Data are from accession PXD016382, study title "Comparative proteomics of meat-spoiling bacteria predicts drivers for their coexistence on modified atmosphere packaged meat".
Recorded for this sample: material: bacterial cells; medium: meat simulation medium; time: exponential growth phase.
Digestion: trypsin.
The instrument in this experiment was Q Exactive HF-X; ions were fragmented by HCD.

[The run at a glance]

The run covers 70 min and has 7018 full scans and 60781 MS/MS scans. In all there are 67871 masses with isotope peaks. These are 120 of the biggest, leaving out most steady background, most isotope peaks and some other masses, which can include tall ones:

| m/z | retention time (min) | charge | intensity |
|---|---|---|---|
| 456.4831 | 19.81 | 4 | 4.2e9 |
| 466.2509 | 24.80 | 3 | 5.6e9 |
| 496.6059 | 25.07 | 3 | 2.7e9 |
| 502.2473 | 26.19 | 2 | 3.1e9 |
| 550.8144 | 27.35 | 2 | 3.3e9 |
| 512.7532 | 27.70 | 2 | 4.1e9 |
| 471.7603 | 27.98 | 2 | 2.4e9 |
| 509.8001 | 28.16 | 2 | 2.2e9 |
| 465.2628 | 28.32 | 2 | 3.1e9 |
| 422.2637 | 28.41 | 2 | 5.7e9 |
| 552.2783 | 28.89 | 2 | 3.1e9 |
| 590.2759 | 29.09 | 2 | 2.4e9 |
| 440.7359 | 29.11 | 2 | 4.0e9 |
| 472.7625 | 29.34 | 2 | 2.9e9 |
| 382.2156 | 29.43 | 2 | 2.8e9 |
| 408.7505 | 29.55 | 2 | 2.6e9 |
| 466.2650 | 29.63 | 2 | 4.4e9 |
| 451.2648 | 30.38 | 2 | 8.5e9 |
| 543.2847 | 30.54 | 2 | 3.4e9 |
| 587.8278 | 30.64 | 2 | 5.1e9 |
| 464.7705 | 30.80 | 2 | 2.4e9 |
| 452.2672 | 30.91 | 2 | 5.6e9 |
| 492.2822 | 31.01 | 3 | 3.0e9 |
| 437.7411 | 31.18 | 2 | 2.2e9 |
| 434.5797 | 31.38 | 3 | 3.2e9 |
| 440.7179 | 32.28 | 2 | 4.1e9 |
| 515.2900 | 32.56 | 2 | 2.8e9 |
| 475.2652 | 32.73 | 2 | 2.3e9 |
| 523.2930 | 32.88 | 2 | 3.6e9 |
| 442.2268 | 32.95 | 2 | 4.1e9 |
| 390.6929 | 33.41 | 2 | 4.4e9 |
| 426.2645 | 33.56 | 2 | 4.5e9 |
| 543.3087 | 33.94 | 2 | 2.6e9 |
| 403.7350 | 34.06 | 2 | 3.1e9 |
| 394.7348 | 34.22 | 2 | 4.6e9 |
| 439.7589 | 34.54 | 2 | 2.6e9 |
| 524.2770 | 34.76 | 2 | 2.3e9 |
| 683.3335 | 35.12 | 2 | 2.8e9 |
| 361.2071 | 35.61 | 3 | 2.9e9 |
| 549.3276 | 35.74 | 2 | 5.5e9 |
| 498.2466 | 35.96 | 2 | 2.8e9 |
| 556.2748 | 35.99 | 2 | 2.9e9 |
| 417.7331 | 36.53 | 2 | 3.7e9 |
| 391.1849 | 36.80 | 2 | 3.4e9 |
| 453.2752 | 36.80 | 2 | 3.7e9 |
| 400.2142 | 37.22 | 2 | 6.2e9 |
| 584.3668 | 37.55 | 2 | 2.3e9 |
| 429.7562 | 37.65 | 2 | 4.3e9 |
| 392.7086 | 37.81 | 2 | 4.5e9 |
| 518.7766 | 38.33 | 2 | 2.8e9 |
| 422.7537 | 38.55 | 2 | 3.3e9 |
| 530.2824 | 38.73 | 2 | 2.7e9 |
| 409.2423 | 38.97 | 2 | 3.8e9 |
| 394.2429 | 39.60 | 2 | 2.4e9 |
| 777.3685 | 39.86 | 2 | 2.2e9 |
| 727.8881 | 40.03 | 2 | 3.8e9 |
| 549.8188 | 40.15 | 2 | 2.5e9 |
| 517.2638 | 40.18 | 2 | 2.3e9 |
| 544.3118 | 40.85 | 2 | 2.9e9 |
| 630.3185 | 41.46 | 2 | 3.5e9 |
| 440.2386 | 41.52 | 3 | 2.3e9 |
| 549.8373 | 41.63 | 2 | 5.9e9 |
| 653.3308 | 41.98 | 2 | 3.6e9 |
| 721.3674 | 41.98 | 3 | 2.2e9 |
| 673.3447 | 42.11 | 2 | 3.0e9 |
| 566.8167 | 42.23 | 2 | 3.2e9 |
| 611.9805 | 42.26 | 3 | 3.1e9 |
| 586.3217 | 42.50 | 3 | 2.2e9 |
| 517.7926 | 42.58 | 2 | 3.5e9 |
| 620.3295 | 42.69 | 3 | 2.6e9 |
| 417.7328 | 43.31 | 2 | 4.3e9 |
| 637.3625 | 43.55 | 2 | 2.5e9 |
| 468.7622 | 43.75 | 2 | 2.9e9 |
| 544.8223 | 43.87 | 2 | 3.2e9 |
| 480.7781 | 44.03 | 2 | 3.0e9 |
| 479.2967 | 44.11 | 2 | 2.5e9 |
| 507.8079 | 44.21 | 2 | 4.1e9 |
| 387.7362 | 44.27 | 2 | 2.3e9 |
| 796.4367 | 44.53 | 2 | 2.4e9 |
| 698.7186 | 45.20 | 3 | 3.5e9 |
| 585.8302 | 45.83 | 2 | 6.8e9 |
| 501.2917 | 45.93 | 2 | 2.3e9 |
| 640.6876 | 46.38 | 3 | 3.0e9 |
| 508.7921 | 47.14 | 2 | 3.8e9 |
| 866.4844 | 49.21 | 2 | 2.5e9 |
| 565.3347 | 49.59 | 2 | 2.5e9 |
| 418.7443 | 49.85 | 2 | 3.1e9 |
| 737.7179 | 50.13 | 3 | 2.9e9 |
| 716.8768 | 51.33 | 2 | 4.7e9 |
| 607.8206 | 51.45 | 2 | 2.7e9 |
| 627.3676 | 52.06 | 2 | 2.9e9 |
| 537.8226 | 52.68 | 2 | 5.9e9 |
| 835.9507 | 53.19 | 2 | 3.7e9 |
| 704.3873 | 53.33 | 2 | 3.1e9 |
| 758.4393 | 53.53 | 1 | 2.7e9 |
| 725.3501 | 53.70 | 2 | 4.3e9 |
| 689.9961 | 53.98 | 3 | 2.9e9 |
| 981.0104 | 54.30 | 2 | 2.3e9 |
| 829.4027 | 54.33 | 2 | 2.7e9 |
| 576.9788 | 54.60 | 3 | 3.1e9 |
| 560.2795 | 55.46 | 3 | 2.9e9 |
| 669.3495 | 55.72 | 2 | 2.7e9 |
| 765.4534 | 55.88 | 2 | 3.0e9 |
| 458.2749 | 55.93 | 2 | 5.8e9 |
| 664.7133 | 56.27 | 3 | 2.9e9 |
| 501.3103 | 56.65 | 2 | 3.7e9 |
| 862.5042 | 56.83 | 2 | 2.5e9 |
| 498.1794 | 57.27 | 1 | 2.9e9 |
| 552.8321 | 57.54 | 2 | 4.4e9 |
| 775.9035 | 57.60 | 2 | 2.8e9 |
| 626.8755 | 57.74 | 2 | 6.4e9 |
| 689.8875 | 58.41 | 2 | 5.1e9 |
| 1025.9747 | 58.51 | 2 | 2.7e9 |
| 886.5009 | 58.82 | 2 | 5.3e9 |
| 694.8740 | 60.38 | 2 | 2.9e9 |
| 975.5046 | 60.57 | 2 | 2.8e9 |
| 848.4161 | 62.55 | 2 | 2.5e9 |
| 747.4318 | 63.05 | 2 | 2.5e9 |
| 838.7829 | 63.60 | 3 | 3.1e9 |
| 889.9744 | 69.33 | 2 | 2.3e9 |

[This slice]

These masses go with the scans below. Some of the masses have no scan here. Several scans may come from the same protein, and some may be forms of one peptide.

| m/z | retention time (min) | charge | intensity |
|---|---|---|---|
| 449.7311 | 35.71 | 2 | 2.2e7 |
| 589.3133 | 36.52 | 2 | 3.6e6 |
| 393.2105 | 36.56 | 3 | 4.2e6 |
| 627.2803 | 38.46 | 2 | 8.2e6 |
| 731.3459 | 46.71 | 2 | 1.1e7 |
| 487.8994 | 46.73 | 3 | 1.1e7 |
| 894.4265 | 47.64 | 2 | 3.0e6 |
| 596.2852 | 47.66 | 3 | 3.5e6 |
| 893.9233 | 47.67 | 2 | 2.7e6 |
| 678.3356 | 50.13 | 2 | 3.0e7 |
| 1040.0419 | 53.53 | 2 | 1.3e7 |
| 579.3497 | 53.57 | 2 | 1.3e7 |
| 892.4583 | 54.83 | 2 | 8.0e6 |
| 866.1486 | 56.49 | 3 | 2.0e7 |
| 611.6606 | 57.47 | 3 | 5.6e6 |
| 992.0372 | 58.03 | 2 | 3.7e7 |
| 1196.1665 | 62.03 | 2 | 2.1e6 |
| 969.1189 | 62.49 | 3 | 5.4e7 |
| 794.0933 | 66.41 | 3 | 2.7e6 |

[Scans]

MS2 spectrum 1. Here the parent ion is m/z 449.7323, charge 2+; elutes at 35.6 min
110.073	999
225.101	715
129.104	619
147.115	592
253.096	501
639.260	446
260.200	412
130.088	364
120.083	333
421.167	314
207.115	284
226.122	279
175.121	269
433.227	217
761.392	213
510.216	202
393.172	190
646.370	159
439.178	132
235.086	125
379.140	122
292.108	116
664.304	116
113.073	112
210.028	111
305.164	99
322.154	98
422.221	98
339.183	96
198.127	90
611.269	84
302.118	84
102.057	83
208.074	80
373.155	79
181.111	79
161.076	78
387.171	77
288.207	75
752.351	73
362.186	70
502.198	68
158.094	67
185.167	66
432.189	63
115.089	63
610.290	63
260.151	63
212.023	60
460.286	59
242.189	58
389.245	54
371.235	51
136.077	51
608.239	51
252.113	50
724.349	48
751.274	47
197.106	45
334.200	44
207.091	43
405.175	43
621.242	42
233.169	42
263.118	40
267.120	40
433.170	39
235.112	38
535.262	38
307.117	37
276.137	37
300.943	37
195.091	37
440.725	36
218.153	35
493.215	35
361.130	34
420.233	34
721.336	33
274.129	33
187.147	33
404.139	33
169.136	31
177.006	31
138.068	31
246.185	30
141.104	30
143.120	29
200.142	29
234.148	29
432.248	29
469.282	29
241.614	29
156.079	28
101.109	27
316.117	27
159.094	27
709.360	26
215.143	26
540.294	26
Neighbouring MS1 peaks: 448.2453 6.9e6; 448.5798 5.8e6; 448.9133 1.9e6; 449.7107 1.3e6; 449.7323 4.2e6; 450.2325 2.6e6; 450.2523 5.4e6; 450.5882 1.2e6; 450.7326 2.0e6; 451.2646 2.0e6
Assignment: HDWAELK
ID confidence: confident
Alternative assignments: none
Fragment matches:
ion	m/z
immonium K	101.109
immonium E	102.057
immonium H	110.073
y1-18	129.104
y1-17	130.088
y1	147.115
immonium W	159.094
a2	225.101
b2-18	235.086
y2-18	242.189
b2	253.096
y2	260.200
internal DW	302.118
y3-18	371.235
internal DWA	373.155
internal WAE	387.171
y3	389.245
b3-18	421.167
b3	439.178
p-18^2	440.725
y4	460.286
internal DWAE	502.198
b4	510.216
a5	611.269
b5	639.260
y5	646.370
a6	724.349
b6	752.351
y6	761.392

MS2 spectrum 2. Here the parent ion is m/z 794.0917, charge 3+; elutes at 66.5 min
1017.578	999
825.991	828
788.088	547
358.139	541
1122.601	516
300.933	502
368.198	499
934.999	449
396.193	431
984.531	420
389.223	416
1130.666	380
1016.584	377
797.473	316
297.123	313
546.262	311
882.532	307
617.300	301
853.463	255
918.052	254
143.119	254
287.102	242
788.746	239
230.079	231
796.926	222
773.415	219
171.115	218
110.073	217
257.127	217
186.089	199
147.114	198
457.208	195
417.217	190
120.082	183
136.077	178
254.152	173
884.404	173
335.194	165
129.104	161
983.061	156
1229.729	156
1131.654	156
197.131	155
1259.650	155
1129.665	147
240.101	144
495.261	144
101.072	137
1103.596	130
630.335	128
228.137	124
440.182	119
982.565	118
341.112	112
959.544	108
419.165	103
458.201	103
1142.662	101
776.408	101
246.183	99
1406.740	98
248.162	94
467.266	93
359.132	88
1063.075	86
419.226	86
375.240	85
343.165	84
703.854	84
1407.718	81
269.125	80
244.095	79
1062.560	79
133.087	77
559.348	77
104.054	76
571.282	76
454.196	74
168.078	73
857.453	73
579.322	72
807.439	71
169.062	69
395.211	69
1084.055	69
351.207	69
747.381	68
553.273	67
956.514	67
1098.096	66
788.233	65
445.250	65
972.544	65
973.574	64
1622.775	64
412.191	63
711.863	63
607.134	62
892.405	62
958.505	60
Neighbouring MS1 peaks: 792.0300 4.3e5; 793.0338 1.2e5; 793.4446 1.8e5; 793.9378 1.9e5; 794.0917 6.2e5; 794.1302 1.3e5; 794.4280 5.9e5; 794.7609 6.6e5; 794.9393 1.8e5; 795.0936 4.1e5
Assignment: QGAGVVYLSVFHPDIMAFLSTK
ID confidence: confident
Alternative assignments: none
Fragment matches:
ion	m/z
a1	101.072
immonium M	104.054
immonium H	110.073
immonium F	120.082
y1-18	129.104
immonium Y	136.077
y1	147.114
b2-18	168.078
b2-17	169.062
b2	186.089
internal AGV	228.137
b3-17	240.101
y2	248.162
b3	257.127
b4-17	297.123
y3	335.194
b5-18	395.211
b5-17	396.193
b6-17	495.261
y11^2	630.335
y12^2	703.854
p-18^3	788.088
y14^2	796.926
y15^2	853.463
b9-18	857.453
y16^2	934.999
b10-18	956.514
y17^2	984.531
y19^2	1062.560
y20^2	1098.096
b11-18	1103.596
y10	1122.601
y11	1259.650
y12	1406.740

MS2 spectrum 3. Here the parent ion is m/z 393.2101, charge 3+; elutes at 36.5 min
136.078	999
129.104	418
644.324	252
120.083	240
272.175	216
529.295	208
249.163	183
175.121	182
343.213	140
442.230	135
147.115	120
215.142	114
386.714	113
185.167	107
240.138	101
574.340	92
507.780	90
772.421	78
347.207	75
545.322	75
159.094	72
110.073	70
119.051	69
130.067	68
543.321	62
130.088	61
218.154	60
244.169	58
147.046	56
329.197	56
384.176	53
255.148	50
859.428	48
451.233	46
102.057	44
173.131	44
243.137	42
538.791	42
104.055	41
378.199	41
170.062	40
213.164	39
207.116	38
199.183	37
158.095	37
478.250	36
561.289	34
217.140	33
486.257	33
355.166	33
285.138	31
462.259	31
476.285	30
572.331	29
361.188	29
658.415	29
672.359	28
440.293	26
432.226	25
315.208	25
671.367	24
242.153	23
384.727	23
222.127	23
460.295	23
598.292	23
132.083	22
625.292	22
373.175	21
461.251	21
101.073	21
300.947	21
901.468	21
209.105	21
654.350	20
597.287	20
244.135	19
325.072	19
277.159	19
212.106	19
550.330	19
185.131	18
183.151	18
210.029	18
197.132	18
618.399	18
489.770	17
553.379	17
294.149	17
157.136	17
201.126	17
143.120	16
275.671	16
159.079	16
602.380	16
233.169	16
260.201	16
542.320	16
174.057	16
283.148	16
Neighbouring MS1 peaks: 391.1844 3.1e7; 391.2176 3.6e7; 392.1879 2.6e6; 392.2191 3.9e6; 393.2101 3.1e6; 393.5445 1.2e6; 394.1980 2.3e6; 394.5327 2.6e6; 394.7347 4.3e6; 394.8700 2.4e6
Assignment: YLEKDWAPR
ID confidence: confident
Alternative assignments: none
Fragment matches:
ion	m/z
immonium E	102.057
immonium Y	136.078
y1-17	158.095
immonium W	159.094
y1	175.121
internal LE-28	215.142
internal LE	243.137
a2	249.163
y2-17	255.148
y2	272.175
b2	277.159
y3	343.213
internal EKD-18	355.166
internal EKD	373.175
y6-17^2	378.199
y6^2	386.714
y7-18^2	442.230
y7^2	451.233
y8^2	507.780
y4	529.295
y5	644.324
y6	772.421
y7	901.468
Apparently also in the isolation window: KTPIIM[+15.9949]MTAR, charge 3, m/z 393.22; its peaks: y3 347.207, b4 440.293, y4 478.250, b5 553.379, y5 625.292

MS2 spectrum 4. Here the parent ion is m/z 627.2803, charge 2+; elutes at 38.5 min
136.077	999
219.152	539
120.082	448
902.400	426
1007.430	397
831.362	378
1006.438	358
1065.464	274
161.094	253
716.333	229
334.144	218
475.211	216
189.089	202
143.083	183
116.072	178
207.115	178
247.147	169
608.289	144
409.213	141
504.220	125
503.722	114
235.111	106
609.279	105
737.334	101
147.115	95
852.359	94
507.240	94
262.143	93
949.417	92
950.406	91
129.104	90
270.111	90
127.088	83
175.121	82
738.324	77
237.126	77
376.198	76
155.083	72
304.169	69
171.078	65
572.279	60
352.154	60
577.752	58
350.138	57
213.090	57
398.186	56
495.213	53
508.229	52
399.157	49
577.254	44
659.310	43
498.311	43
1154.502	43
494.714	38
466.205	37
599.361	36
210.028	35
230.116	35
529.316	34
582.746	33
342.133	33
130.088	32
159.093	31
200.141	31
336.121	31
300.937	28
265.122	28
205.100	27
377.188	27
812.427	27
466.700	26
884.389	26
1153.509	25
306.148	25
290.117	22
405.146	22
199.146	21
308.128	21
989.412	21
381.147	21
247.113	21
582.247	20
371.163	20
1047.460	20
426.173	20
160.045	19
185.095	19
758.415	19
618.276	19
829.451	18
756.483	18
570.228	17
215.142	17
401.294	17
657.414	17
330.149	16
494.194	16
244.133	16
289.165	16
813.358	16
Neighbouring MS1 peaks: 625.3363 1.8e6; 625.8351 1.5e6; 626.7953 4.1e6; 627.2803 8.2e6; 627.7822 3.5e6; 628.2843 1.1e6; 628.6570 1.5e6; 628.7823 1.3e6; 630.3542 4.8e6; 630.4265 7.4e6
Assignment: STYADGSYFDK
ID confidence: confident
Alternative assignments: none
Fragment matches:
ion	m/z
immonium F	120.082
y1-18	129.104
y1-17	130.088
immonium Y	136.077
y1	147.115
a2	161.094
b2-18	171.078
b2	189.089
internal YA-28	207.115
internal YA	235.111
internal TY-28	237.126
y2-18	244.133
internal TY-18	247.113
y2	262.143
internal TY	265.122
internal GSY-18	290.117
internal GSY	308.128
b3-18	334.144
internal YAD	350.138
b3	352.154
y3	409.213
internal YFD	426.173
y4	572.279
p-18^2	618.276
y5	659.310
y6	716.333
y7-18	813.358
y7	831.362
y8-18	884.389
y8	902.400
y9-18	1047.460
y9	1065.464
Apparently also in the isolation window: VFGPDETMSNR, charge 2, m/z 626.79; its peaks: y1 175.121, b2 247.147, y2 289.165, b3 304.169, y3 376.198, y4 507.240, y5 608.289, y6 737.334, y7 852.359, y8 949.417, y9 1006.438, y10 1153.509

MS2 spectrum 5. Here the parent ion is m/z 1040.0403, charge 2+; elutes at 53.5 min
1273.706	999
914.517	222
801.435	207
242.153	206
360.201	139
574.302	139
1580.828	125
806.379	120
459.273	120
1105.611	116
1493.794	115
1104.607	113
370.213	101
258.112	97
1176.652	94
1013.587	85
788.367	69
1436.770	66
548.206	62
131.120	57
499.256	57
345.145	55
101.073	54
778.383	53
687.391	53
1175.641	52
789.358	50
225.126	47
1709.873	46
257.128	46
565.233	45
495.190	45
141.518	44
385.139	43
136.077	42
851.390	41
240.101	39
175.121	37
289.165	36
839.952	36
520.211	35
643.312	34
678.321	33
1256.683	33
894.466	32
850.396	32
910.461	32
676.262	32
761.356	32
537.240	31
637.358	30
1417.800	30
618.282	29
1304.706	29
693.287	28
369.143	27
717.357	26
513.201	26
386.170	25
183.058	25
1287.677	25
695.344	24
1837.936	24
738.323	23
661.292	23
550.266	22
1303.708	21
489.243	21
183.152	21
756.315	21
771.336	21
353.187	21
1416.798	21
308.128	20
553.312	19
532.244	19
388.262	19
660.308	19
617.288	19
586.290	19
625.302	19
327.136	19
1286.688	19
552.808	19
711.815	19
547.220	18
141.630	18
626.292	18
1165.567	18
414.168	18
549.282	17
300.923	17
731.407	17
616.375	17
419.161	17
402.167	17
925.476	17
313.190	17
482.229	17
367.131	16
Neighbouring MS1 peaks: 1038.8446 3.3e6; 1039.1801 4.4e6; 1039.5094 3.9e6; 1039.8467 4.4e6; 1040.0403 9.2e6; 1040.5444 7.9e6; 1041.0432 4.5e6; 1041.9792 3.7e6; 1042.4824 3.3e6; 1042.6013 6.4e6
Assignment: LQQESGYPYVINIDVANR
ID confidence: confident
Alternative assignments: none
Fragment matches:
ion	m/z
immonium Q	101.073
immonium Y	136.077
y1	175.121
b2-17	225.126
internal QE-18	240.101
b2	242.153
internal QQ	257.128
internal QE	258.112
y2	289.165
internal SGY	308.128
internal QES-18	327.136
internal QES	345.145
b3-17	353.187
y3	360.201
b3	370.213
internal QQE	386.170
internal QESG	402.167
y4	459.273
b4-17	482.229
b4	499.256
y5	574.302
b5	586.290
b6-18	625.302
b6-17	626.292
y11^2	637.358
b6	643.312
y6	687.391
a7	778.383
b7-18	788.367
b7-17	789.358
y7	801.435
b7	806.379
y16-18^2	910.461
y8	914.517
y9	1013.587
b10	1165.567
y10	1176.652
y11-17	1256.683
y11	1273.706
y12	1436.770
y13	1493.794
y14	1580.828
y15	1709.873
y16	1837.936

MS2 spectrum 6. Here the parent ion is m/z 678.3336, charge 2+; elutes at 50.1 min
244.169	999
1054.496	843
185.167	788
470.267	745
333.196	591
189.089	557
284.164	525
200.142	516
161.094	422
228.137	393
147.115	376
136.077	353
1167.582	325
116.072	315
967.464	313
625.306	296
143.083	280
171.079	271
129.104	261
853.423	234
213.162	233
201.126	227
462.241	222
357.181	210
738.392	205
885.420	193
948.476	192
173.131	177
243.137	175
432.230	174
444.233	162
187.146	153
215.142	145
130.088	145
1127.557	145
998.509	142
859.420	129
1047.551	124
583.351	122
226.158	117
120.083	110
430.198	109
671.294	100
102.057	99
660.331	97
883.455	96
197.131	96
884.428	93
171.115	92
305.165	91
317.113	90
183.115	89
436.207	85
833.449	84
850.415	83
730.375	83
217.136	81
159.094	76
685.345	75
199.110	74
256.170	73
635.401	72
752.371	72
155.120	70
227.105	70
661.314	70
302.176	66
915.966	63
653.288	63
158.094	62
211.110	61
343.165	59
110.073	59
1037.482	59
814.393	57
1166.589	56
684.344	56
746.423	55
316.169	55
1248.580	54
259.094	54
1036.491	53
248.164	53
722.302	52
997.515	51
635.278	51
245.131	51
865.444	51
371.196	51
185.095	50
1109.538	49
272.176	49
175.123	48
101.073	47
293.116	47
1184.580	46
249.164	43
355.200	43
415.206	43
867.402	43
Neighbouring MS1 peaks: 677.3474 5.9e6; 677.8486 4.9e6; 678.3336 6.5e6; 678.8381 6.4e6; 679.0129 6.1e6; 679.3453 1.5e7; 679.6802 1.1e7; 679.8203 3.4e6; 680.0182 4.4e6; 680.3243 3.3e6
Assignment: STLSNDLYEWK
ID confidence: confident
Alternative assignments: none
Fragment matches:
ion	m/z
immonium E	102.057
y1-18	129.104
y1-17	130.088
immonium Y	136.077
y1	147.115
immonium W	159.094
a2	161.094
b2-18	171.079
b2	189.089
b3-18	284.164
b3	302.176
y2-17	316.169
internal SND	317.113
y2	333.196
internal NDL	343.165
b4-18	371.196
internal LSND	430.198
y3-18	444.233
y3	462.241
y4	625.306
y5	738.392
y6	853.423
y7	967.464
y8-18	1036.491
y8	1054.496
y9	1167.582

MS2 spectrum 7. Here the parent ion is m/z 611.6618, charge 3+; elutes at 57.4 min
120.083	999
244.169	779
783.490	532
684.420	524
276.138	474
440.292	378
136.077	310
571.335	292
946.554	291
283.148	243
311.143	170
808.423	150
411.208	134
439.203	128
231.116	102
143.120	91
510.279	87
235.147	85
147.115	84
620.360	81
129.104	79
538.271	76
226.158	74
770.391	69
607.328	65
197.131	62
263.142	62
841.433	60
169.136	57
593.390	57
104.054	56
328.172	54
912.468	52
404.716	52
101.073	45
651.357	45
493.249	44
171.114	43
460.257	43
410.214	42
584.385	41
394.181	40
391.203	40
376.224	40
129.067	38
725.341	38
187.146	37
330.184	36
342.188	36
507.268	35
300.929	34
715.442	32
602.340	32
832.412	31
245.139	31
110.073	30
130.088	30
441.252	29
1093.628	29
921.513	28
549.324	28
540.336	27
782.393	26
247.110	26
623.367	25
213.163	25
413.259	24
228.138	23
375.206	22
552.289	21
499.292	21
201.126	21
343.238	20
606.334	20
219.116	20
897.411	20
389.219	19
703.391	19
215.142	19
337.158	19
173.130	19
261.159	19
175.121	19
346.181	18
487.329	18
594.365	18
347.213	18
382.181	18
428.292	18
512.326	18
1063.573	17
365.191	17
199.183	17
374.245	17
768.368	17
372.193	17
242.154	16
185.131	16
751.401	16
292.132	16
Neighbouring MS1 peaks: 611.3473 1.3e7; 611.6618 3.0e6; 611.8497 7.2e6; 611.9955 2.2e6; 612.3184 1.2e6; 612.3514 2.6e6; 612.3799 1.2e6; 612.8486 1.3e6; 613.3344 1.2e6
Assignment: HAIGLGAMGLAAYFAQNK
ID confidence: confident
Alternative assignments: none
Fragment matches:
ion	m/z
immonium Q	101.073
immonium M	104.054
immonium H	110.073
immonium F	120.083
y1-18	129.104
y1-17	130.088
immonium Y	136.077
y1	147.115
internal GLG	228.138
internal AIG	242.154
y2	261.159
y3-17	372.193
internal AYF	382.181
y3	389.219
b9^2	404.716
y4	460.257
b6	549.324
y5	607.328
b7	620.360
b8	751.401
y6	770.391
b9	808.423
y7	841.433
y8	912.468
b10	921.513
Apparently also in the isolation window: GAFYVLMPVPK, charge 2, m/z 611.35; its peaks: b2 129.067, y2 244.169, b3 276.138, y3 343.238, b4 439.203, y4 440.292, b5 538.271, y5 571.335, b6 651.357, y6 684.420, y7 783.490, y8 946.554, y9 1093.628

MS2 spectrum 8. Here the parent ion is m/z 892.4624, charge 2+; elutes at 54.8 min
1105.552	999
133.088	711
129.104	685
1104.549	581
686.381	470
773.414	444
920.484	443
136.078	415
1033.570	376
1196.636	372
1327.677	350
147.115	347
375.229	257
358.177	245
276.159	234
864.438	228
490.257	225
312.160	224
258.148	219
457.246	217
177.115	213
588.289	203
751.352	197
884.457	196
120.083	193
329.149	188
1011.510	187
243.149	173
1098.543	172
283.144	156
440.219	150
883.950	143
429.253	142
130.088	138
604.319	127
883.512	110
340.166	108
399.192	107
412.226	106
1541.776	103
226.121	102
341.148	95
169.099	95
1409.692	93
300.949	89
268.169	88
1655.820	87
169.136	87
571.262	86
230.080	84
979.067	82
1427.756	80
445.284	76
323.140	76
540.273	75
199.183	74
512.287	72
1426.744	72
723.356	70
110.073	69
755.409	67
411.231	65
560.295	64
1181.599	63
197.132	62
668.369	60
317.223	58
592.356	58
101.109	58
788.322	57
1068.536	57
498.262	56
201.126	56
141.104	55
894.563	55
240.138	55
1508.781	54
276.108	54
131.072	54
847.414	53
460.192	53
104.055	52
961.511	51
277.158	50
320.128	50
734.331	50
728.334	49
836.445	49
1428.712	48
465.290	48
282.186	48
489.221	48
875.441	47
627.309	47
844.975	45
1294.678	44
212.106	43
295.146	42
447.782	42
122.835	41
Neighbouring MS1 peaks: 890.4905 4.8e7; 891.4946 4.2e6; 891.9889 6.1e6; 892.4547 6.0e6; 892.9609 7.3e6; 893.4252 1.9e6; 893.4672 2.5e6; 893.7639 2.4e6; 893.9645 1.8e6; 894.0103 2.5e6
Assignment: KNDVMYLFSPVDVEK
ID confidence: confident
Alternative assignments: none
Fragment matches:
ion	m/z
a1	101.109
immonium M	104.055
immonium F	120.083
y1-18	129.104
y1-17	130.088
immonium Y	136.078
y1	147.115
internal PV-28	169.136
internal PV	197.132
b2-17	226.121
internal ND	230.080
b2	243.149
y2-18	258.148
y2	276.159
internal YL	277.158
internal PVD	312.160
internal NDV	329.149
b3-18	340.166
b3-17	341.148
b3	358.177
y3	375.229
internal SPVD	399.192
internal PVDV	411.231
a4	429.253
b4-17	440.219
b4	457.246
internal NDVM	460.192
y4	490.257
internal PVDVE	540.273
a5	560.295
b5-17	571.262
b5	588.289
y6-18	668.369
y6	686.381
a6	723.356
b6-17	734.331
b6	751.352
y7-18	755.409
y7	773.414
a7	836.445
b7-17	847.414
b7	864.438
p-17^2	883.950
p-17^2 iso1	884.457
y8	920.484
b8	1011.510
y9	1033.570
b9	1098.543
y10	1196.636
b11	1294.678
y11	1327.677
b12	1409.692
y12	1426.744
y12 iso1	1427.756
y13	1541.776
y14	1655.820

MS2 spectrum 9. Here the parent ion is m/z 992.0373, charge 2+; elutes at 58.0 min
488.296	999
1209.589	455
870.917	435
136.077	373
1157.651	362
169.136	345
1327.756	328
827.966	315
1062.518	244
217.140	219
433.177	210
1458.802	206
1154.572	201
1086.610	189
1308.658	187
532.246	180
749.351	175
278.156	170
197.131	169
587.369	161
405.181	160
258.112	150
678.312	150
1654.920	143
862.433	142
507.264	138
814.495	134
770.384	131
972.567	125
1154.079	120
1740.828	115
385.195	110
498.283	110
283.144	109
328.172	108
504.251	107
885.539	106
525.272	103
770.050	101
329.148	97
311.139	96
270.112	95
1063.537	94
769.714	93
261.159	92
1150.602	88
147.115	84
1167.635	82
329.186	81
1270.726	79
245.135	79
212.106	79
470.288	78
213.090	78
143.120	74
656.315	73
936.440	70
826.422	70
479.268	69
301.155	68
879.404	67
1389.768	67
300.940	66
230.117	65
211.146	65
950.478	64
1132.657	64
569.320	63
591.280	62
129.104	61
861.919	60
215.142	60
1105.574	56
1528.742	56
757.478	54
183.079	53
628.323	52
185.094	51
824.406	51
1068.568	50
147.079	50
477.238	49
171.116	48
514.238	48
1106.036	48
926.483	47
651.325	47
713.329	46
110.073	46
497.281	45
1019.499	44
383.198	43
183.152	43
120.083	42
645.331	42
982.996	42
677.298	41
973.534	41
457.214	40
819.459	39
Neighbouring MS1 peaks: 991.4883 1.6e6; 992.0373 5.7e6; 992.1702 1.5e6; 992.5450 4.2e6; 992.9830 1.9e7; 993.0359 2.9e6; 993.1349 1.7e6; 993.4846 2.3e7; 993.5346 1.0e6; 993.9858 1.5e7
Assignment: EAGAPVMGIANSAGGIVPIMK
ID confidence: confident
Alternative assignments: none
Fragment matches:
ion	m/z
y1-18	129.104
y1	147.115
b2-18	183.079
a3	230.117
b3	258.112
y2	278.156
a4	301.155
b4-18	311.139
internal PVM	328.172
b4	329.148
internal PVMG	385.195
y4-18	470.288
y4	488.296
a6	497.281
internal PVMGI	498.283
b6-18	507.264
b6	525.272
internal PVMGIA	569.320
y5	587.369
a7	628.323
b7	656.315
y7	757.478
y8	814.495
y17-17^2	819.459
b9	826.422
y17^2	827.966
y9	885.539
y10	972.567
y11	1086.610
y12	1157.651
y13	1270.726
y14	1327.756
y15	1458.802
y17	1654.920
Apparently also in the isolation window: IMPDGYVFAELASNTDNK, charge 2, m/z 992.98; its peaks: b2 245.135, y2 261.159, b4 457.214, y4 477.238, b5 514.238, y5 591.280, y6 678.312, y7 749.351, y8 862.433, y10 1062.518, y11 1209.589, y12 1308.658, y14 1528.742, y16 1740.828

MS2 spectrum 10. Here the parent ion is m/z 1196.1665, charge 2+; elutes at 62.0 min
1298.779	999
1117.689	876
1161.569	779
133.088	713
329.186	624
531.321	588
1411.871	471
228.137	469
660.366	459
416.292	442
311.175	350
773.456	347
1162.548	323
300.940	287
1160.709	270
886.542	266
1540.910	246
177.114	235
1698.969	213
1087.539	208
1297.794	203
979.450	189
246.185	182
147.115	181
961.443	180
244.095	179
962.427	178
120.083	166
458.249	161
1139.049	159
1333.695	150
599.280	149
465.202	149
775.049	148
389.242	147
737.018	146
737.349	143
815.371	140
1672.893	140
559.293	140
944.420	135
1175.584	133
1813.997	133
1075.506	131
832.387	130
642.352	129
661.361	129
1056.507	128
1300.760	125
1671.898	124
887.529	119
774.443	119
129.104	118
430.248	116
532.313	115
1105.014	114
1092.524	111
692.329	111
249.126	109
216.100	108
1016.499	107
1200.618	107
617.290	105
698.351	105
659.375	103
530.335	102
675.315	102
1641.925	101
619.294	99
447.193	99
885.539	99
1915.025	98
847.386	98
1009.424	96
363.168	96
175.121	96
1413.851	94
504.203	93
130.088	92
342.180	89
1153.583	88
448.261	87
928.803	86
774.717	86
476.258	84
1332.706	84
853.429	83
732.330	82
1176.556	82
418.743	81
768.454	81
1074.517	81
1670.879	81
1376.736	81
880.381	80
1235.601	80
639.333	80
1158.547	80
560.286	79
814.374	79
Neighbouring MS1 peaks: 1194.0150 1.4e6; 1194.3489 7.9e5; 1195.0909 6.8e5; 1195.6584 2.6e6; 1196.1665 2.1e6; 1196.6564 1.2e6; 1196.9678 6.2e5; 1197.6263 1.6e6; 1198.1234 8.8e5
Assignment: none found

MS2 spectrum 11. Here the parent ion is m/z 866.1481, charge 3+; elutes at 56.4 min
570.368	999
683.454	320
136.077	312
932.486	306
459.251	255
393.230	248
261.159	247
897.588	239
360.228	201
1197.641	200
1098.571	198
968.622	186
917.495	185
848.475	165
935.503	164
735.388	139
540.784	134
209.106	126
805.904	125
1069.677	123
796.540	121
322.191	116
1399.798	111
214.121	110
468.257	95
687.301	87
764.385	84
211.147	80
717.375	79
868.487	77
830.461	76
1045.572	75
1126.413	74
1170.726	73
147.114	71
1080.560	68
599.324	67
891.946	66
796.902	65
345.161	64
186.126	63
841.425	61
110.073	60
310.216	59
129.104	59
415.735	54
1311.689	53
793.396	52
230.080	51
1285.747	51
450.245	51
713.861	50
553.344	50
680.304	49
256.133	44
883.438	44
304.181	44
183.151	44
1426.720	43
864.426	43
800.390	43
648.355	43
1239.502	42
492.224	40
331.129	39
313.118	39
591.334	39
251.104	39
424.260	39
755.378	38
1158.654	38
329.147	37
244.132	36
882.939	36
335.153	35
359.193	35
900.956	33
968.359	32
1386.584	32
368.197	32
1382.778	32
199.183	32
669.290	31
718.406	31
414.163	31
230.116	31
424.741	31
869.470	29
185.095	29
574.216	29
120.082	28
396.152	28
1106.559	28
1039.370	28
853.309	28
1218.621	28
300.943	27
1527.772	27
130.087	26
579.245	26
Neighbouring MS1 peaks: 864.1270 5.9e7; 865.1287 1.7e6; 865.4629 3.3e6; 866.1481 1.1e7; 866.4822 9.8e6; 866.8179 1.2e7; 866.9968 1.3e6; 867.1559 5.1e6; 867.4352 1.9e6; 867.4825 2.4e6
Assignment: HAIAPTGSISYVNDTTATLLPIVNK
ID confidence: confident
Alternative assignments: none
Fragment matches:
ion	m/z
immonium H	110.073
y1-18	129.104
y1-17	130.087
immonium Y	136.077
y1	147.114
internal LP-28	183.151
internal VN-28	186.126
b2	209.106
internal LP	211.147
internal VN	214.121
internal ND	230.080
y2-17	244.132
internal SY	251.104
internal PTG	256.133
y2	261.159
b3-18	304.181
internal PIV	310.216
internal NDT-18	313.118
b3	322.191
internal VND	329.147
internal NDT	331.129
b8-18^2	359.193
y3	360.228
b8^2	368.197
b4	393.230
b9-18^2	415.735
internal PIVN	424.260
b9^2	424.741
b10-18^2	459.251
b10^2	468.257
b11-18^2	540.784
y5-17	553.344
y5	570.368
b6	591.334
b12^2	599.324
b7	648.355
y6	683.454
b14^2	713.861
b8-18	717.375
b8	735.388
b15-18^2	755.378
b15^2	764.385
y7	796.540
b16-18^2	805.904
b9-18	830.461
b17-18^2	841.425
b9	848.475
b18-18^2	891.946
y8	897.588
b18^2	900.956
b10-18	917.495
b10	935.503
y9	968.622
y20-17^2	1045.572
y10	1069.677
b11-18	1080.560
b11	1098.571
y11	1170.726
b12	1197.641
y12	1285.747
b13	1311.689
y13-17	1382.778
y13	1399.798
b14	1426.720
b15	1527.772

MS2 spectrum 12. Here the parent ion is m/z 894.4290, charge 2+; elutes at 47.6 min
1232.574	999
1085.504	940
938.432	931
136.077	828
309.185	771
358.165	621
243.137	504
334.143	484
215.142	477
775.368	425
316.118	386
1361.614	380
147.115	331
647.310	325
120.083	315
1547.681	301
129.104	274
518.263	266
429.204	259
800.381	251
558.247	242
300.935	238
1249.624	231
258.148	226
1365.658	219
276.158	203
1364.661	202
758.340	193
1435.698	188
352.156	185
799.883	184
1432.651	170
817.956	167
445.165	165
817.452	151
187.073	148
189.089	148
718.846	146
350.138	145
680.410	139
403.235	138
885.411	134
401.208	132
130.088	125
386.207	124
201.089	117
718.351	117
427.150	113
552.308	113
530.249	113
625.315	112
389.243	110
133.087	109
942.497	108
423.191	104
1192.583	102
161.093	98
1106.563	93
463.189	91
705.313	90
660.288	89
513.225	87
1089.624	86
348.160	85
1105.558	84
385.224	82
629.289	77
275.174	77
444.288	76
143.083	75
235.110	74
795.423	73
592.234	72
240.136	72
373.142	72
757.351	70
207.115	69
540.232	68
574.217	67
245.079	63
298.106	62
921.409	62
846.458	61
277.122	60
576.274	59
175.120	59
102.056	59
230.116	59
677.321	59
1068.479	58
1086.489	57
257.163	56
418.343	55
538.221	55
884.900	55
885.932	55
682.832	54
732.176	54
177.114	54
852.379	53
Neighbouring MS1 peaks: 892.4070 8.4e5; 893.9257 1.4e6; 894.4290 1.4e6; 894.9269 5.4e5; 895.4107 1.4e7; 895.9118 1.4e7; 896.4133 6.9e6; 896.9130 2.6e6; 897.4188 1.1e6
Assignment: STYADGSYFDKYLEK picked at isotope +1
ID confidence: confident
Alternative assignments: none
Fragment matches:
ion	m/z
immonium E	102.056
immonium F	120.083
y1-18	129.104
y1-17	130.088
immonium Y	136.077
y1	147.115
a2	161.093
b2	189.089
y2-18	258.148
y2	276.158
b3-18	334.143
internal YAD	350.138
b3	352.156
y3	389.243
b4	423.191
b5	538.221
y4	552.308
y10^2	625.315
y5	680.410
y11^2	682.832
y12^2	718.351
y6	795.423
y13^2	799.883
y13^2 iso1	800.381
p-17^2	885.411
y7	942.497
y8	1105.558
y8 iso1	1106.563
y9	1192.583
y10	1249.624
y11	1364.661
y11 iso1	1365.658
y12	1435.698

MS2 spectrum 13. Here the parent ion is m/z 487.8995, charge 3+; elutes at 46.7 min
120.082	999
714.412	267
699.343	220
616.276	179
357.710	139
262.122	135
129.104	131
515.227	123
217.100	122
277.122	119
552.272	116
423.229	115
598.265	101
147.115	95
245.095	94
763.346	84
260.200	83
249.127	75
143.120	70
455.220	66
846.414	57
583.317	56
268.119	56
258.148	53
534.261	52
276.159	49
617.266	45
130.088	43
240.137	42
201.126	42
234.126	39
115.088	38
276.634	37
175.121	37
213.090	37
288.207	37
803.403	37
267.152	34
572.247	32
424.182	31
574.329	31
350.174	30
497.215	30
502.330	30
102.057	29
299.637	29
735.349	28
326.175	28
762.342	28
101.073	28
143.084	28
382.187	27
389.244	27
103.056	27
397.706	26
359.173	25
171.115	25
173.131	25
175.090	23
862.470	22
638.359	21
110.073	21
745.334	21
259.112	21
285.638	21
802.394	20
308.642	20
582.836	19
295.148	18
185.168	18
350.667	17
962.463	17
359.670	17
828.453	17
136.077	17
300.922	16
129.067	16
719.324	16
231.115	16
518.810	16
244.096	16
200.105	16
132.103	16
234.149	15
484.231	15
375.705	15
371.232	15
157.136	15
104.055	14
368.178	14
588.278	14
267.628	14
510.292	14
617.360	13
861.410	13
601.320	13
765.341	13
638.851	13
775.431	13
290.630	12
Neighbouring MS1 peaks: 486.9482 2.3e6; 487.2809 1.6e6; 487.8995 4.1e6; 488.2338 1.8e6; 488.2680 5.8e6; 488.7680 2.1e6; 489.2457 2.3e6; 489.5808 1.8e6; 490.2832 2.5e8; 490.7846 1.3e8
Assignment: ERNDTFFEFEK
ID confidence: confident
Alternative assignments: none
Fragment matches:
ion	m/z
a1	102.057
immonium F	120.082
y1-18	129.104
y1-17	130.088
y1	147.115
internal TF-18	231.115
internal TF	249.127
y2-18	258.148
internal FE-18	259.112
internal FF-28	267.152
y2	276.159
internal FE	277.122
internal FF	295.148
b5-18^2	299.637
b5^2	308.642
y5^2	350.174
b3-18	382.187
y3	423.229
b4-18	497.215
b4	515.227
y4-18	534.261
y4	552.272
a5	588.278
b5-18	598.265
b5	616.276
y5	699.343
a6	735.349
b6-18	745.334
b6	763.346
y6	846.414

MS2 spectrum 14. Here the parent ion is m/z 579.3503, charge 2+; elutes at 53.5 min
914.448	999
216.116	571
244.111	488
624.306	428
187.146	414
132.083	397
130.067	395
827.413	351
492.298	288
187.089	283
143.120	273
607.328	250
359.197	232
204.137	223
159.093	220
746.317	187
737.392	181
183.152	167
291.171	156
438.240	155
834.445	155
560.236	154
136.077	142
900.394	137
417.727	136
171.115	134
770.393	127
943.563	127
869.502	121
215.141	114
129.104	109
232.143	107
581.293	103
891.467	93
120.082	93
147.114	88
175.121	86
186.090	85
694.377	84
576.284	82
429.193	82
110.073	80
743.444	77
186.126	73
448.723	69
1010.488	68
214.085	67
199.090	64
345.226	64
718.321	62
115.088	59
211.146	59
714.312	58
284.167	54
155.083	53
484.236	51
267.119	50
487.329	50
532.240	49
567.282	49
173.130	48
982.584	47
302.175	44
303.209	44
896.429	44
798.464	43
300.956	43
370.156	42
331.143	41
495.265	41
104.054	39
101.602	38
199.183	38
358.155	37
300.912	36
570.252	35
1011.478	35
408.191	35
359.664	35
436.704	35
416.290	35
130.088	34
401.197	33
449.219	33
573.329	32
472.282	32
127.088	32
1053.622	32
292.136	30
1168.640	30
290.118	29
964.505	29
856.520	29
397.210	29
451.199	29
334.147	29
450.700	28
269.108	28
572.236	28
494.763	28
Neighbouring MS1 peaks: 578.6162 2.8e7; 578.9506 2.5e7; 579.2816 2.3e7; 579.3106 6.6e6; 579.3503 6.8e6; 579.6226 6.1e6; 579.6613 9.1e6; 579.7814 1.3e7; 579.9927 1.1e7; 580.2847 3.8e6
Assignment: TLSLGLTIPDK
ID confidence: probable
Alternative assignments: none
Fragment matches:
ion	m/z
y1-18	129.104
y1-17	130.088
y1	147.114
a2	187.146
b2	215.141
b3-18	284.167
b3	302.175
y3	359.197
b5	472.282
y5	573.329
y7	743.444
y8	856.520
y9	943.563
Apparently also in the isolation window: GWSGYDFLGR, charge 2, m/z 579.28; its peaks: y1 175.121, y2 232.143, b2 244.111, b3 331.143, y3 345.226, y4 492.298, y5 607.328, y6 770.393, y7 827.413, y8 914.448

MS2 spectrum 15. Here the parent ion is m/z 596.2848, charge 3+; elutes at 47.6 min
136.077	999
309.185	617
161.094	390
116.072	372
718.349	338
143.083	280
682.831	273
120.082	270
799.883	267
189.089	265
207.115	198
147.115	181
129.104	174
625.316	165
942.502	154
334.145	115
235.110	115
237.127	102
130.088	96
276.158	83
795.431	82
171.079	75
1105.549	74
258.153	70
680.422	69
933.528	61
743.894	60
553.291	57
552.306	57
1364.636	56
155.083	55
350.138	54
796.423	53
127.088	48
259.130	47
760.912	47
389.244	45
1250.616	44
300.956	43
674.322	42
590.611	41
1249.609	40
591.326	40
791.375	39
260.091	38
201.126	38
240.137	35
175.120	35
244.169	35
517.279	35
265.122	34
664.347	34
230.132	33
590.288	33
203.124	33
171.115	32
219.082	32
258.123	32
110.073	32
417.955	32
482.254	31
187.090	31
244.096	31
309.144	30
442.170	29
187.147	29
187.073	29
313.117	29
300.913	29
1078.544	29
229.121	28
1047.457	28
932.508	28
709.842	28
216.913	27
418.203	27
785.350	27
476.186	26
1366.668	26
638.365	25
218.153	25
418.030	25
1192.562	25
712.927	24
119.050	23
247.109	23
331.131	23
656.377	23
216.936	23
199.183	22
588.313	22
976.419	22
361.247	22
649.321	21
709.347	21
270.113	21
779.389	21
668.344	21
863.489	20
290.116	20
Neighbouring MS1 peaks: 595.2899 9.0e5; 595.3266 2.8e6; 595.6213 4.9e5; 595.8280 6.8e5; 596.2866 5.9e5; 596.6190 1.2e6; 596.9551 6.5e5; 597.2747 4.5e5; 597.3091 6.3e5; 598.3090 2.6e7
Against scan 4, the neutral mass is about 533.29 Da heavier. The peaks in common include scan 4's b2 and y1. Moved by the same mass: that scan's y2 to 795.431 (y6 here), y3 to 942.502 (y7 here), y6 to 1249.609 (y10 here), y7 to 1364.636 (y11 here).
Assignment: STYADGSYFDKYLEK
ID confidence: confident
Alternative assignments: none
Fragment matches:
ion	m/z
immonium F	120.082
y1-18	129.104
y1-17	130.088
immonium Y	136.077
y1	147.115
a2	161.094
b2-18	171.079
internal AD	187.073
b2	189.089
internal YA-28	207.115
internal YA	235.110
internal TY-28	237.127
internal ADG	244.096
internal TY-18	247.109
y2-18	258.153
y2-17	259.130
internal DGS	260.091
internal TY	265.122
y2	276.158
internal ADGS	331.131
b3-18	334.145
internal YAD	350.138
y3	389.244
y4	552.306
y8^2	553.291
p-18^3	590.288
p-17^3	590.611
y10^2	625.316
y11-17^2	674.322
y11^2	682.831
y12-18^2	709.347
y12-17^2	709.842
y12^2	718.349
y13-17^2	791.375
y6	795.431
y13^2	799.883
y7	942.502
y10	1249.609
y10 iso1	1250.616
y11	1364.636

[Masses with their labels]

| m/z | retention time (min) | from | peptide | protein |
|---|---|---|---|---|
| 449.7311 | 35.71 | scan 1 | HDWAELK | nrdE |
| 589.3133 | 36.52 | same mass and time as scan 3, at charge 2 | YLEKDWAPR | nrdE |
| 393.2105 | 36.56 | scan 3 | YLEKDWAPR | nrdE |
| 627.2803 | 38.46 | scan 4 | STYADGSYFDK | nrdE |
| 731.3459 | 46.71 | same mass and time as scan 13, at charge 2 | ERNDTFFEFEK | nrdE |
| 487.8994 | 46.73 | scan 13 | ERNDTFFEFEK | nrdE |
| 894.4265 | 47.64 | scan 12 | STYADGSYFDKYLEK picked at isotope +1 | nrdE |
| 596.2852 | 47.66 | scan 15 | STYADGSYFDKYLEK | nrdE |
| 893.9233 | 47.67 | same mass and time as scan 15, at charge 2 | STYADGSYFDKYLEK | nrdE |
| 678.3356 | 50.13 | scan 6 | STLSNDLYEWK | nrdE |
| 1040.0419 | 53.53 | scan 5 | LQQESGYPYVINIDVANR | nrdE |
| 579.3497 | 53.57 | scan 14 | TLSLGLTIPDK | nrdE |
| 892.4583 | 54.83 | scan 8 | KNDVMYLFSPVDVEK | nrdE |
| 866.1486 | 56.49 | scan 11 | HAIAPTGSISYVNDTTATLLPIVNK | nrdE |
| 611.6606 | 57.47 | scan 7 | HAIGLGAMGLAAYFAQNK | nrdE |
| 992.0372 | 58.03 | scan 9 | EAGAPVMGIANSAGGIVPIMK | nrdE |
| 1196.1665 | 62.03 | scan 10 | unknown | - |
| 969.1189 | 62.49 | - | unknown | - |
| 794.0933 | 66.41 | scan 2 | QGAGVVYLSVFHPDIMAFLSTK | nrdE |

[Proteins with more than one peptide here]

- Scans 1, 2, 3, 4, 5, 6, 7, 8, 9, 11, 12, 13, 14 and 15: 13 peptides of Ribonucleoside-diphosphate reductase (nrdE, A0AB35FZK5). These scans cover residues 212-232, 248-269, 281-291, 298-312, 353-370, 461-478, 511-541, 558-564, 578-602 and 663-673 of its 723 residues.